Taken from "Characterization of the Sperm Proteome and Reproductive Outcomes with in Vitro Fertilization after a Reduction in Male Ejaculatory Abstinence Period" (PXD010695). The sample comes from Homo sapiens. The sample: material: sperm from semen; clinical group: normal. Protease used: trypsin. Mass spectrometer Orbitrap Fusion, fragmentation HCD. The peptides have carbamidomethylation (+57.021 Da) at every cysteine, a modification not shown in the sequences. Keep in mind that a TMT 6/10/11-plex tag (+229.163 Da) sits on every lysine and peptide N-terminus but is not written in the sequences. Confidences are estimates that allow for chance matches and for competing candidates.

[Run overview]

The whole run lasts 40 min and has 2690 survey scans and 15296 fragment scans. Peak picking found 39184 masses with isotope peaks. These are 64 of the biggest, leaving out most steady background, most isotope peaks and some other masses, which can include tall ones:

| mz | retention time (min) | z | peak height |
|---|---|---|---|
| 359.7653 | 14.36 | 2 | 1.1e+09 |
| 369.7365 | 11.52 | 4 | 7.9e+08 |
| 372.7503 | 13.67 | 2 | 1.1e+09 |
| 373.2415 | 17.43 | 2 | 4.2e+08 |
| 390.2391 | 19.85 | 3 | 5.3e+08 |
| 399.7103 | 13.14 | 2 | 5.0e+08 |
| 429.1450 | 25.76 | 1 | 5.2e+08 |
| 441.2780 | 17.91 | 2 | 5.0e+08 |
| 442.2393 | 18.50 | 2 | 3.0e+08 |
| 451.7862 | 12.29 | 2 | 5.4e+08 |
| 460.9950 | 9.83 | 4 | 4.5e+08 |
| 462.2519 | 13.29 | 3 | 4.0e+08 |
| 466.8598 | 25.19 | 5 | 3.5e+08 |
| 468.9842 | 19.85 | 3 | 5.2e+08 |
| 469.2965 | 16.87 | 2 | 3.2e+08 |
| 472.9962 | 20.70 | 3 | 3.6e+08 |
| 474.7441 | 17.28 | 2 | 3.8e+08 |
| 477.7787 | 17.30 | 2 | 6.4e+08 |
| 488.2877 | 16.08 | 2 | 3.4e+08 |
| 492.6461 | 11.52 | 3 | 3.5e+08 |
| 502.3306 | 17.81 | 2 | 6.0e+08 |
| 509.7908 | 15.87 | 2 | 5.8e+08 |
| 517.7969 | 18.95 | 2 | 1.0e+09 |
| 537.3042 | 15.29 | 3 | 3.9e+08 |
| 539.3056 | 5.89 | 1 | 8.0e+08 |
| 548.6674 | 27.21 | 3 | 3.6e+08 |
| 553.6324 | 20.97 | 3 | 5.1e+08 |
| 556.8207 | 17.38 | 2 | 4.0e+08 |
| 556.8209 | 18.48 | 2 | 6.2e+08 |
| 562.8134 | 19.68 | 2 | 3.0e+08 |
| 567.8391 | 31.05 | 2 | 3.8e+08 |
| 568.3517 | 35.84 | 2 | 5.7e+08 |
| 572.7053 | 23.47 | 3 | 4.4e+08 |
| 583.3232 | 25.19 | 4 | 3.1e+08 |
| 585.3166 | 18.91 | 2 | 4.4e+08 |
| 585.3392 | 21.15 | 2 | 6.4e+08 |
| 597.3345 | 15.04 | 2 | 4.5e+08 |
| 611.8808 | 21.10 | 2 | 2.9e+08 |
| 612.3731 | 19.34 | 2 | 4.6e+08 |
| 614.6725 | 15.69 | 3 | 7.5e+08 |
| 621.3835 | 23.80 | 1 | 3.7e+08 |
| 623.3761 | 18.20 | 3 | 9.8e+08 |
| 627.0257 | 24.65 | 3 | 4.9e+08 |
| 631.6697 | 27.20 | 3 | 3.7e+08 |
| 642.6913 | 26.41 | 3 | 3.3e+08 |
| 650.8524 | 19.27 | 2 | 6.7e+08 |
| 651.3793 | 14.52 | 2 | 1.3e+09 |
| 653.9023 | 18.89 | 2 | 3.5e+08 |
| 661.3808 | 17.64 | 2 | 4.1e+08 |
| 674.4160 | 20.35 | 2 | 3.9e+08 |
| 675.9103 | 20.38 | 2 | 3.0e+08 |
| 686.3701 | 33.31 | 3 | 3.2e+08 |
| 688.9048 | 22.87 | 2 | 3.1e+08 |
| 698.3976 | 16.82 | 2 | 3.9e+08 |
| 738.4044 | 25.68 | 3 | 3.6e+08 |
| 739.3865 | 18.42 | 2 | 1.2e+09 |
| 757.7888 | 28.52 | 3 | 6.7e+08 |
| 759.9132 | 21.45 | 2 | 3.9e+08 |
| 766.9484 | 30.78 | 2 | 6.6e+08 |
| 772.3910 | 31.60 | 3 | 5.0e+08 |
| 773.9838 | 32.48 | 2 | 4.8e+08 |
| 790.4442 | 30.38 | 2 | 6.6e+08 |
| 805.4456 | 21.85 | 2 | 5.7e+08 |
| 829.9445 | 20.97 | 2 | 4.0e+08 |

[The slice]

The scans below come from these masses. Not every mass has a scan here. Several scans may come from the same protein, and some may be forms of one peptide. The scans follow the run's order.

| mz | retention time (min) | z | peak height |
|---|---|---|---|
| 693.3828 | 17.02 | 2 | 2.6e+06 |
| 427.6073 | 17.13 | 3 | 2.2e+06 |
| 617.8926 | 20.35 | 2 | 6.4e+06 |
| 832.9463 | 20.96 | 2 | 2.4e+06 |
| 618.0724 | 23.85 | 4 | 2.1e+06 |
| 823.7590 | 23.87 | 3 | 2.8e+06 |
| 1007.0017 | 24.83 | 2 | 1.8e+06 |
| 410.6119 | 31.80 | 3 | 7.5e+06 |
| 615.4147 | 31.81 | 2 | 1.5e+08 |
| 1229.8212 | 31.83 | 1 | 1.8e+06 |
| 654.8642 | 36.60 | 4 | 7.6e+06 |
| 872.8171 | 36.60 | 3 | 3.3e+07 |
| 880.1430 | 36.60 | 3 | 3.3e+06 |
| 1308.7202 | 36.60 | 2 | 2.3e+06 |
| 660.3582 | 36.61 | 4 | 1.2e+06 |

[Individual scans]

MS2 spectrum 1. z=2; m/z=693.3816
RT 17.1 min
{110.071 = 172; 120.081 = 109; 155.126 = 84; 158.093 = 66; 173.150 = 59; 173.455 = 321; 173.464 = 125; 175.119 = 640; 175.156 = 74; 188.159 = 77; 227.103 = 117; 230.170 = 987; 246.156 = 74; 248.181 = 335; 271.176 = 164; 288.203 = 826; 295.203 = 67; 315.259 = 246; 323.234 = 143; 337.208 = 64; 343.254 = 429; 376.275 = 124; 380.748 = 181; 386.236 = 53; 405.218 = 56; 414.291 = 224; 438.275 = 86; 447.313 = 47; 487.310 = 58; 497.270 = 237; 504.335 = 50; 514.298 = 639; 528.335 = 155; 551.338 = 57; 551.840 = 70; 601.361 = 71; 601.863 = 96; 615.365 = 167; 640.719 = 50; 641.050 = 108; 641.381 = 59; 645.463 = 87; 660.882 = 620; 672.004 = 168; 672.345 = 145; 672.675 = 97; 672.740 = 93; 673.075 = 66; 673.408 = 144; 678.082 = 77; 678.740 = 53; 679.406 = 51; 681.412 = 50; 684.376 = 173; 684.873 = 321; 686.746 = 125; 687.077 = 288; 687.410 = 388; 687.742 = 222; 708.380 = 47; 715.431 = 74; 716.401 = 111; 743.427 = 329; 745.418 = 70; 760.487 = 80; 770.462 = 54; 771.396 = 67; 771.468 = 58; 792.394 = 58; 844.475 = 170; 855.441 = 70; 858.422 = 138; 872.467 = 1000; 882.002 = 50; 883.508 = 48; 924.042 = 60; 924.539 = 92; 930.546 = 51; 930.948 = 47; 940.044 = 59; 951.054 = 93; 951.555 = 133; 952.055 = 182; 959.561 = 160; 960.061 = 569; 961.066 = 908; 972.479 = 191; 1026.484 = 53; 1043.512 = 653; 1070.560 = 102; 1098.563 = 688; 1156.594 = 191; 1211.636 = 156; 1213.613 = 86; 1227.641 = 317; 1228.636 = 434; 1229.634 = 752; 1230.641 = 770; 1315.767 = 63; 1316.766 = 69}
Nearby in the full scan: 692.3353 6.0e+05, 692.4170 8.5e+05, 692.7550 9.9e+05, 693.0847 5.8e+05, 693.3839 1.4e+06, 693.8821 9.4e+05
Ranking:
1. IANSQEPEIR (very high)
From: Protein MENT (MENT, Q9BUN1)
Fragment annotation: 158.093 y1-NH3, 175.119 y1, 230.170 intact tag, 271.176 y2-NH3, 288.203 y2, 315.259 a1, 343.254 b1, 414.291 b2, 497.270 y4-NH3, 514.298 y4, 528.335 b3, 615.365 b4, 684.376 p-H2O++, 684.873 p-NH3++, 715.431 a5, 743.427 b5, 771.396 y6, 844.475 a6, 855.441 b6-NH3, 872.467 b6, 972.479 y8, 1026.484 y9-NH3, 1043.512 y9, 1070.560 a8, 1098.563 b8, 1211.636 b9

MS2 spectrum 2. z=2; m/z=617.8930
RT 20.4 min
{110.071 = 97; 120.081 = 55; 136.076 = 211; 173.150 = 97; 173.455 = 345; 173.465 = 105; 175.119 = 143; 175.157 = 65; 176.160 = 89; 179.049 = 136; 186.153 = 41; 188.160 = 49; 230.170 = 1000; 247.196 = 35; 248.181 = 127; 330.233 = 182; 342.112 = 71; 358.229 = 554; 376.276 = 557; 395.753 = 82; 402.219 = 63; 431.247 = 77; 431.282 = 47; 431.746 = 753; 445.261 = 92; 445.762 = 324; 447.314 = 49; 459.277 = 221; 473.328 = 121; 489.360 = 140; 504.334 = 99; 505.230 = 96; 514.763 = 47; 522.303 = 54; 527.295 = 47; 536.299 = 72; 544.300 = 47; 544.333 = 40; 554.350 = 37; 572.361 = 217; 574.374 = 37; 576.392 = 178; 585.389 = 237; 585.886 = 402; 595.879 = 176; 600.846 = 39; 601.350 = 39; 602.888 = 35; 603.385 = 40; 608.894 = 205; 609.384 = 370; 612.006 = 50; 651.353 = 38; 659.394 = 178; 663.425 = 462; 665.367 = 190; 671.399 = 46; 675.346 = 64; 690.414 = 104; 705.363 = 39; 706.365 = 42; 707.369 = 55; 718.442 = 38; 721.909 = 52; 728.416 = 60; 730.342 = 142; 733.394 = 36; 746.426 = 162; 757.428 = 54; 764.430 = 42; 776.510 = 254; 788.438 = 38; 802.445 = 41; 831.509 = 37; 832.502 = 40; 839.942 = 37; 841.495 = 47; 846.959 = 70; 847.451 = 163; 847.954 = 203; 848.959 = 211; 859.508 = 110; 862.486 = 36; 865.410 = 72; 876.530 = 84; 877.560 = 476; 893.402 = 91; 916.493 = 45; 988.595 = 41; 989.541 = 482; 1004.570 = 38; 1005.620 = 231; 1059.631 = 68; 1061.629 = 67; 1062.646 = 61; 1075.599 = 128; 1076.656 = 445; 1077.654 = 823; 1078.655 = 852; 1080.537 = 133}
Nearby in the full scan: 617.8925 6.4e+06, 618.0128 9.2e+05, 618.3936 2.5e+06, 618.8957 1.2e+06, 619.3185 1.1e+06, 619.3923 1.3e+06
Ranking:
1. QTLSSLK (very high)
From: N-acylneuraminate cytidylyltransferase (CMAS, Q8NFW8)
Fragment annotation: 230.170 intact tag, 330.233 a1, 358.229 b1, 376.276 y1, 431.282 a2, 459.277 b2, 489.360 y2, 554.350 b3-H2O, 572.361 b3, 576.392 y3, 608.894 p-H2O++, 609.384 p-NH3++, 659.394 b4, 663.425 y4, 728.416 b5-H2O, 746.426 b5, 776.510 y5, 841.495 b6-H2O, 859.508 b6, 877.560 y6

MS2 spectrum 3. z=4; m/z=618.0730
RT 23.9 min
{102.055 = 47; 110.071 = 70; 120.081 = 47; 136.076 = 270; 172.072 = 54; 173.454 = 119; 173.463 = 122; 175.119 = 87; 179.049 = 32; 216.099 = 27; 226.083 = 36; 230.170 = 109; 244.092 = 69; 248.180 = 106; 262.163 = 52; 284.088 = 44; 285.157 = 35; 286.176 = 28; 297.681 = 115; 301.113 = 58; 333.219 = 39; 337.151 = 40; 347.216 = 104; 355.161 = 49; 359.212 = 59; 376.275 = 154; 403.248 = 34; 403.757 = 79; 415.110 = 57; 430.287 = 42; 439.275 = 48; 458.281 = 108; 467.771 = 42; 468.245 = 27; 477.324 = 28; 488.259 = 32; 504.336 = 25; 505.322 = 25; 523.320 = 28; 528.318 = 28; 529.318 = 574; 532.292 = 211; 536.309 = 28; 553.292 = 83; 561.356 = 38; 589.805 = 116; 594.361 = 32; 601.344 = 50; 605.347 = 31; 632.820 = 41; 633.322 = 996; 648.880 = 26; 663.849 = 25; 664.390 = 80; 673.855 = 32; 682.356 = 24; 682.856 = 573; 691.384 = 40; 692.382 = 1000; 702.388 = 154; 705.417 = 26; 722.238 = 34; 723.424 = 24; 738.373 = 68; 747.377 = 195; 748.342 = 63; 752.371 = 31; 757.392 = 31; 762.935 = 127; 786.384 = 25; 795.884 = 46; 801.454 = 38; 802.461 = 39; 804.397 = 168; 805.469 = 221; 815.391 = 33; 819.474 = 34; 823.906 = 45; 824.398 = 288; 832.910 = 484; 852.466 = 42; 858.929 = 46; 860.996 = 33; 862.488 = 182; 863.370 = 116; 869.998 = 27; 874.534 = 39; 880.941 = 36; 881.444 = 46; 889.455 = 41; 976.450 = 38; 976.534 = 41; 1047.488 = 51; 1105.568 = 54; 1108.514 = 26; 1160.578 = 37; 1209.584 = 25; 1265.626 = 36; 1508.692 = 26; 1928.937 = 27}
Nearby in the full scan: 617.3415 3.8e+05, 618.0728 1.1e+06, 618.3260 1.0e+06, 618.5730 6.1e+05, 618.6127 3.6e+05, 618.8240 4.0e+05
Ranking:
1. EVAYLGNEVSDEECLKR (very high)
From: N-acylneuraminate cytidylyltransferase (CMAS, Q8NFW8)
Fragment annotation: 102.055 imm(E), 136.076 imm(Y), 172.072 internal-GN, 175.119 y1, 216.099 internal-NE-CO, 226.083 internal-NE-H2O, 230.170 intact tag, 244.092 internal-NE, 285.157 internal-LGN, 301.113 internal-GNE, 359.212 b1, 403.248 y4++, 430.287 a2, 458.281 b2, 467.771 y5++, 529.318 b3, 532.292 y6++, 589.805 y7++, 633.322 y8++, 664.390 a4, 673.855 y9-H2O++, 682.856 y9++, 692.382 b4, 738.373 y10-H2O++, 747.377 y10++, 795.884 y11-NH3++, 804.397 y11++, 805.469 b5, 823.906 y12-H2O++, 824.398 y12-NH3++, 832.910 y12++, 862.488 b6, 880.941 y13-NH3++, 881.444 y13-NH3++ iso1, 889.455 y13++, 976.534 b7, 1105.568 b8, 1265.626 y8

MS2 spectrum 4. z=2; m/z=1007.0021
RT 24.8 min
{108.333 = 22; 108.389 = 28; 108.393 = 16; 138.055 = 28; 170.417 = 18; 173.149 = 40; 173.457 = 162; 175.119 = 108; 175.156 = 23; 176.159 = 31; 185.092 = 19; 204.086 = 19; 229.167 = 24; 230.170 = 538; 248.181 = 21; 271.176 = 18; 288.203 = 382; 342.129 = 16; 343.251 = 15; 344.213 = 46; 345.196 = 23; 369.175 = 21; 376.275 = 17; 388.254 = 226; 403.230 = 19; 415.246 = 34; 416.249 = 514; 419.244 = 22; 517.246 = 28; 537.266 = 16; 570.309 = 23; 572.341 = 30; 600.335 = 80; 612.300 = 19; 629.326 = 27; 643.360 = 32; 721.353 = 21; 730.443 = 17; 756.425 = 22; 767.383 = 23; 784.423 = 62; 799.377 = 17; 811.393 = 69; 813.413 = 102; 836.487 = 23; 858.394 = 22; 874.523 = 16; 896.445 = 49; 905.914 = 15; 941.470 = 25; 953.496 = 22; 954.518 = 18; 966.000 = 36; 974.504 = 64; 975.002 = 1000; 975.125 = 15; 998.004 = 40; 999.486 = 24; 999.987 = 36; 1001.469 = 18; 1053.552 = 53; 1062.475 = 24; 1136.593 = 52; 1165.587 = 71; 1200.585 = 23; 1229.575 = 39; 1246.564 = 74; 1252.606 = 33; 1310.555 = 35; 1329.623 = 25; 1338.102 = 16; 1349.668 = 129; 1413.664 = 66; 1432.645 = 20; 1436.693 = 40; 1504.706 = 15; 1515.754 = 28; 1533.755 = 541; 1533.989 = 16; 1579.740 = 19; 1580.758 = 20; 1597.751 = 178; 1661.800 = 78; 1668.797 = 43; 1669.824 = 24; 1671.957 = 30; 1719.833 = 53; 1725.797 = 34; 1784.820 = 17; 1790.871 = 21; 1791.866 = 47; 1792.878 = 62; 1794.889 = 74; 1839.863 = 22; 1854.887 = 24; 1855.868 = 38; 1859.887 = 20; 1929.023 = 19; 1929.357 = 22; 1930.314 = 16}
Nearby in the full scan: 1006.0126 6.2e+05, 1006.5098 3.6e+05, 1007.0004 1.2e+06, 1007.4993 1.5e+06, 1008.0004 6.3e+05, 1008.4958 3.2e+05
Ranking:
1. WPSPSPTAM[Oxidation]PSPEDLR (very high)
From: Protein MENT (MENT, Q9BUN1)
Fragment annotation: 175.119 y1, 230.170 intact tag, 271.176 y2-NH3, 288.203 y2, 342.129 internal-PED, 369.175 internal-PSPS, 388.254 a1, 403.230 y3, 416.249 b1, 572.341 a3, 600.335 b3, 612.300 y5-NH3, 629.326 y5, 756.425 a5, 767.383 y15-CH4SO++, 784.423 b5, 799.377 y15++, 813.413 y7, 896.445 y8-CH4SO, 975.002 p-CH4SO++, 998.004 p-H2O++, 1053.552 b8, 1136.593 b9-CH4SO, 1165.587 y11-CH4SO, 1200.585 b9, 1229.575 y11, 1349.668 y13-CH4SO, 1413.664 y13, 1436.693 y14-CH4SO, 1533.755 y15-CH4SO, 1579.740 y15-H2O, 1597.751 y15, 1661.800 b14-CH4SO, 1725.797 b14

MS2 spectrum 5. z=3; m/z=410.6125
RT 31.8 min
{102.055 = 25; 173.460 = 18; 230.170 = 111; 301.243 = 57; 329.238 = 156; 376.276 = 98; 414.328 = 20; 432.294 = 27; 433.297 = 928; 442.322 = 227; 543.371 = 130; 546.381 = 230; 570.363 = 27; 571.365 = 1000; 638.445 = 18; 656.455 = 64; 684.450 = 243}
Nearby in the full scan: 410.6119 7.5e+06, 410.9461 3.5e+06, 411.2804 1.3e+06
Ranking:
1. VLEILGK (very high)
From: Nicotinamide phosphoribosyltransferase (NAMPT, P43490)
Fragment annotation: 102.055 imm(E), 230.170 intact tag, 301.243 a1, 329.238 b1, 376.276 y1, 414.328 a2, 433.297 y2, 442.322 b2, 543.371 a3, 546.381 y3, 571.365 b3, 656.455 a4, 684.450 b4

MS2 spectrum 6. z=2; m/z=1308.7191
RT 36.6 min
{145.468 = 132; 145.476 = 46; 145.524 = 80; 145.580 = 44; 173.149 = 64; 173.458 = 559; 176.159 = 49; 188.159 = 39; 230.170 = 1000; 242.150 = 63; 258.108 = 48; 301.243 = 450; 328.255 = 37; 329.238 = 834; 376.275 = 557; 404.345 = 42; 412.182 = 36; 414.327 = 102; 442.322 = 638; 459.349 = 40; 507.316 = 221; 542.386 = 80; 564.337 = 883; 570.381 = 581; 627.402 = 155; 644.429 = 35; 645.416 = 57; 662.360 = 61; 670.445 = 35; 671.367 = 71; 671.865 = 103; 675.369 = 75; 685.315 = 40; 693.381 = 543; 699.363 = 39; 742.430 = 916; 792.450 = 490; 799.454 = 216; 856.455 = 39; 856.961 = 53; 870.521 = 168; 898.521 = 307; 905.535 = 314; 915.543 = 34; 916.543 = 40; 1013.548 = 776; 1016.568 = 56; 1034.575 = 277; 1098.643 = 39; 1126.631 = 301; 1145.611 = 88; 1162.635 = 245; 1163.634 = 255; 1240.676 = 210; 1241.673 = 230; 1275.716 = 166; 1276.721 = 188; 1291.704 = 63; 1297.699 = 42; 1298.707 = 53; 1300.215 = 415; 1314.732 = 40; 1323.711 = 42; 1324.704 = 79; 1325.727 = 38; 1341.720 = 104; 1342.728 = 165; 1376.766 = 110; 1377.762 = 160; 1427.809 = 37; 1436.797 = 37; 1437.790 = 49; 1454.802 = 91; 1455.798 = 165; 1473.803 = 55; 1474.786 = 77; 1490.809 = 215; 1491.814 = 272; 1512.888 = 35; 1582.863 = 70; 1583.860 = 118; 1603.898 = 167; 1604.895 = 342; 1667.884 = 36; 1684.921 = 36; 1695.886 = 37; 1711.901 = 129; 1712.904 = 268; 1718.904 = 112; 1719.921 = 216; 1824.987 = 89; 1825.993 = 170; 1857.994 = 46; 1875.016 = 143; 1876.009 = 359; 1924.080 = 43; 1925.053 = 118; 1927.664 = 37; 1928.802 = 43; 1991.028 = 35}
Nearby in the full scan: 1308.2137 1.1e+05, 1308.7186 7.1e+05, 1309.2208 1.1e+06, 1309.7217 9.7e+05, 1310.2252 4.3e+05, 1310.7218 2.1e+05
Ranking:
1. VIQGDGVDINTLQEIVEGMK (very high)
From: Nicotinamide phosphoribosyltransferase (NAMPT, P43490)
Fragment annotation: 230.170 intact tag, 242.150 internal-IQ, 258.108 internal-QE, 301.243 a1, 329.238 b1, 376.275 y1, 414.327 a2, 442.322 b2, 507.316 y2, 542.386 a3, 564.337 y3, 570.381 b3, 627.402 b4, 675.369 y4-H2O, 693.381 y4, 742.430 b5, 792.450 y5, 799.454 b6, 870.521 a7, 898.521 b7, 905.535 y6, 1013.548 b8, 1016.568 y7-H2O, 1034.575 y7, 1126.631 b9, 1145.611 y8-NH3, 1162.635 y8, 1163.634 y8 iso1, 1240.676 b10, 1241.673 b10 iso1, 1275.716 y9, 1276.721 y9 iso1, 1300.215 p-NH3++, 1323.711 b11-H2O, 1324.704 b11-NH3, 1341.720 b11, 1342.728 b11 iso1, 1376.766 y10, 1377.762 y10 iso1, 1436.797 b12-H2O, 1437.790 b12-NH3, 1454.802 b12, 1490.809 y11, 1491.814 y11 iso1, 1582.863 b13, 1583.860 b13 iso1, 1603.898 y12, 1711.901 b14, 1718.904 y13, 1719.921 y13 iso1, 1824.987 b15, 1825.993 b15 iso1, 1857.994 y15-NH3, 1875.016 y15

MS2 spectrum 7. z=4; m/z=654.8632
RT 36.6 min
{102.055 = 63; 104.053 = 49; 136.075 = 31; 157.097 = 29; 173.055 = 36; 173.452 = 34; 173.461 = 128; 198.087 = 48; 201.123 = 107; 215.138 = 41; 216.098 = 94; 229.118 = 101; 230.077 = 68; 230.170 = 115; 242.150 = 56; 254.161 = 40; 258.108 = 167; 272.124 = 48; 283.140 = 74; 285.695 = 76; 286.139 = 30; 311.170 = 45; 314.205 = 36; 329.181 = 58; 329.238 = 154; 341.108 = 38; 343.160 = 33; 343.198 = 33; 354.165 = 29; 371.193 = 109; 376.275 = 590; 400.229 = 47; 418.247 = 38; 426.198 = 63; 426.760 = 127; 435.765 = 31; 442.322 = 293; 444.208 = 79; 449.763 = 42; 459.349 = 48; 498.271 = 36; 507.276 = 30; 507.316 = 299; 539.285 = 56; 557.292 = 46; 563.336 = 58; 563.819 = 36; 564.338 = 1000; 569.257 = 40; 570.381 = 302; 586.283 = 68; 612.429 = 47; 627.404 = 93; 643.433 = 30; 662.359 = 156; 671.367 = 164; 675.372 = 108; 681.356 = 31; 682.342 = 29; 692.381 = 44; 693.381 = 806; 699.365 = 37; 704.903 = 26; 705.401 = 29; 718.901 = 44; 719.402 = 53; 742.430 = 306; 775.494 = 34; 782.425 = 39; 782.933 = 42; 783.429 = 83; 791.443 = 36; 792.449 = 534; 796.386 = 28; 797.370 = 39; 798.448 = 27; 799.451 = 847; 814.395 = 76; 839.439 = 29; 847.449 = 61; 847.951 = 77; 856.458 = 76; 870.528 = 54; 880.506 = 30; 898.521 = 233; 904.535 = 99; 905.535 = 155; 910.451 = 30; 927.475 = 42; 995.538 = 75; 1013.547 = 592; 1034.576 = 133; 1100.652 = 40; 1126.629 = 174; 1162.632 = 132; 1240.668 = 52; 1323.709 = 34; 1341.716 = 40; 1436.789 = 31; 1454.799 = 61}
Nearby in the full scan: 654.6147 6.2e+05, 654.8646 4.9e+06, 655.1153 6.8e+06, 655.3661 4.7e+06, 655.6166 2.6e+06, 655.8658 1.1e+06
Same neutral mass as scan 6, at another charge and at about the same time. Shared peaks include scan 6's y1, y2, y3, y4, y5, y6, y7 and y8.
Ranking:
1. VIQGDGVDINTLQEIVEGMK (very high)
From: Nicotinamide phosphoribosyltransferase (NAMPT, P43490)
Fragment annotation: 102.055 imm(E), 104.053 imm(M), 157.097 internal-GV, 173.055 internal-GD, 198.087 internal-NT-H2O, 201.123 internal-DI-CO, 215.138 internal-TL, 216.098 internal-NT, 229.118 internal-DI, 230.077 internal-GDG, 230.170 intact tag, 242.150 internal-IQ, 254.161 y2++, 258.108 internal-QE, 272.124 internal-DGV, 286.139 internal-VEG, 311.170 internal-INT-H2O, 329.181 internal-INT, 329.238 b1, 343.160 internal-DIN, 343.198 internal-TLQ, 371.193 internal-LQE, 376.275 y1, 442.322 b2, 444.208 internal-DINT, 507.316 y2, 564.338 y3, 570.381 b3, 627.404 b4, 675.372 y4-H2O, 693.381 y4, 742.430 b5, 782.425 b6-NH3, 792.449 y5, 799.451 b6, 870.528 a7, 880.506 b7-H2O, 898.521 b7, 905.535 y6, 1013.547 b8, 1034.576 y7, 1126.629 b9, 1162.632 y8, 1240.668 b10, 1323.709 b11-H2O, 1341.716 b11, 1436.789 b12-H2O, 1454.799 b12

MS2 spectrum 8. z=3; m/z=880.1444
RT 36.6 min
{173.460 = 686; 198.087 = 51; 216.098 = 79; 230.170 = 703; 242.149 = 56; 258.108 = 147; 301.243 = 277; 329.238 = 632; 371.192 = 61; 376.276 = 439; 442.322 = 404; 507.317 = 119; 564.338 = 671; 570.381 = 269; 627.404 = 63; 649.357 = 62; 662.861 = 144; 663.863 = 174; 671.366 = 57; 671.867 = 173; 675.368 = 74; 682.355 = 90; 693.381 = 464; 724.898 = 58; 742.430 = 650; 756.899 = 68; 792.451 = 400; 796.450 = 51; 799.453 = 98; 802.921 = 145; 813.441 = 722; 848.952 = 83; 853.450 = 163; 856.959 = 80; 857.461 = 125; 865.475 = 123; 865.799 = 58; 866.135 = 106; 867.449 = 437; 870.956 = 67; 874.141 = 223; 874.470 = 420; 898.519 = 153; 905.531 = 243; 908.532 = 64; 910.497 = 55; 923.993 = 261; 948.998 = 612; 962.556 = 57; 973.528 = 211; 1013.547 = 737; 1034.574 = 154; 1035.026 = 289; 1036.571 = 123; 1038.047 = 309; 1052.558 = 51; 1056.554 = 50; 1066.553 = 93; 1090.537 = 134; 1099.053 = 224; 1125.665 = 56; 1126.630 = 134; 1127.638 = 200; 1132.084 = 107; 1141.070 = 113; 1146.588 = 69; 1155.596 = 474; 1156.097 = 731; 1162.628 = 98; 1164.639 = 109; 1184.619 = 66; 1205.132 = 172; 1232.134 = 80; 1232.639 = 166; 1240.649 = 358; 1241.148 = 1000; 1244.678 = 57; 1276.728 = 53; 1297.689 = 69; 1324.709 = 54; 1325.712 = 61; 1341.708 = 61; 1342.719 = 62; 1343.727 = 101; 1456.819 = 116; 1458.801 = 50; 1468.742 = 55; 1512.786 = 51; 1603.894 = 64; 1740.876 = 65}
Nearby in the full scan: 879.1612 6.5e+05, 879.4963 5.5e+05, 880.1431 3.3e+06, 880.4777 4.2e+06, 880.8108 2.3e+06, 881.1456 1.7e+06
Relative to scan 7, this peptide measures about 21.99 Da heavier. The peaks in common include scan 7's b8, b9, y1, y2, y3, y4, y5 and y6. Moved by the same mass: that scan's y7 to 1056.554, y8 to 1184.619.
Ranking:
1. VIQGDGVDINTLQEIVEGMK with a sodium ion in place of a proton (+21.982 Da); the site is not settled (high)
From: Nicotinamide phosphoribosyltransferase (NAMPT, P43490)
Fragment annotation: 198.087 internal-NT-H2O, 216.098 internal-NT, 230.170 intact tag, 242.149 internal-IQ, 301.243 a1, 329.238 b1, 376.276 y1, 442.322 b2, 507.317 y2, 564.338 y3, 570.381 b3, 627.404 b4, 649.357 y9++, 675.368 y4-H2O, 693.381 y4, 742.430 b5, 756.899 y11++, 792.451 y5, 799.453 b6, 813.441 y12++, 870.956 y13++, 874.141 p-H2O+++, 874.470 p-NH3+++, 898.519 b7, 905.531 y6, 948.998 y15++, 1013.547 b8, 1035.026 y17++, 1056.554 y7, 1090.537 y18-NH3++, 1099.053 y18++, 1126.630 b9, 1146.588 y19-H2O++, 1155.596 y19++, 1156.097 y19++ iso1, 1184.619 y8, 1297.689 y9, 1512.786 y11

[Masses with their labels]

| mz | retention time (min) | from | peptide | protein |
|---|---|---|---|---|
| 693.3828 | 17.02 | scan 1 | IANSQEPEIR | MENT |
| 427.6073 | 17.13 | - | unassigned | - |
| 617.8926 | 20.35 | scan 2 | QTLSSLK | CMAS |
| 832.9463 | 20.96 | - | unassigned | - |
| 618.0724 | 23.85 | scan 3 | EVAYLGNEVSDEECLKR | CMAS |
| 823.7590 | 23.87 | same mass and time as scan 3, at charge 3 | EVAYLGNEVSDEECLKR | CMAS |
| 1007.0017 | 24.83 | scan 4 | WPSPSPTAM[Oxidation]PSPEDLR | MENT |
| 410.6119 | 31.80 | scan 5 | VLEILGK | NAMPT |
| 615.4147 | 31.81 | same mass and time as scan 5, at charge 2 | VLEILGK | NAMPT |
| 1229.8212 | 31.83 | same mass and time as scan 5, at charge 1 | VLEILGK | NAMPT |
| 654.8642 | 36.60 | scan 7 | VIQGDGVDINTLQEIVEGMK | NAMPT |
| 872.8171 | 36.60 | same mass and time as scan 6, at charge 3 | VIQGDGVDINTLQEIVEGMK | NAMPT |
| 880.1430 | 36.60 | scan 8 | VIQGDGVDINTLQEIVEGMK with a sodium ion in place of a proton (+21.982 Da) (unlocalised) | NAMPT |
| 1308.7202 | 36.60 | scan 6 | VIQGDGVDINTLQEIVEGMK | NAMPT |
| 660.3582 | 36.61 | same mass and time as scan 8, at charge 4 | VIQGDGVDINTLQEIVEGMK with a sodium ion in place of a proton (+21.982 Da) (unlocalised) | NAMPT |

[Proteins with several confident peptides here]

- Scans 1 and 4: 2 peptides of Protein MENT (MENT, Q9BUN1). These scans cover residues 140-149 and 185-200 of its 341 residues.
- Scans 2 and 3: 2 peptides of N-acylneuraminate cytidylyltransferase (CMAS, Q8NFW8). These scans cover residues 332-338 and 367-383 of its 434 residues.
- Scans 5, 6, 7 and 8: 2 peptides of Nicotinamide phosphoribosyltransferase (NAMPT, P43490). These scans cover residues 324-330 and 350-369 of its 491 residues.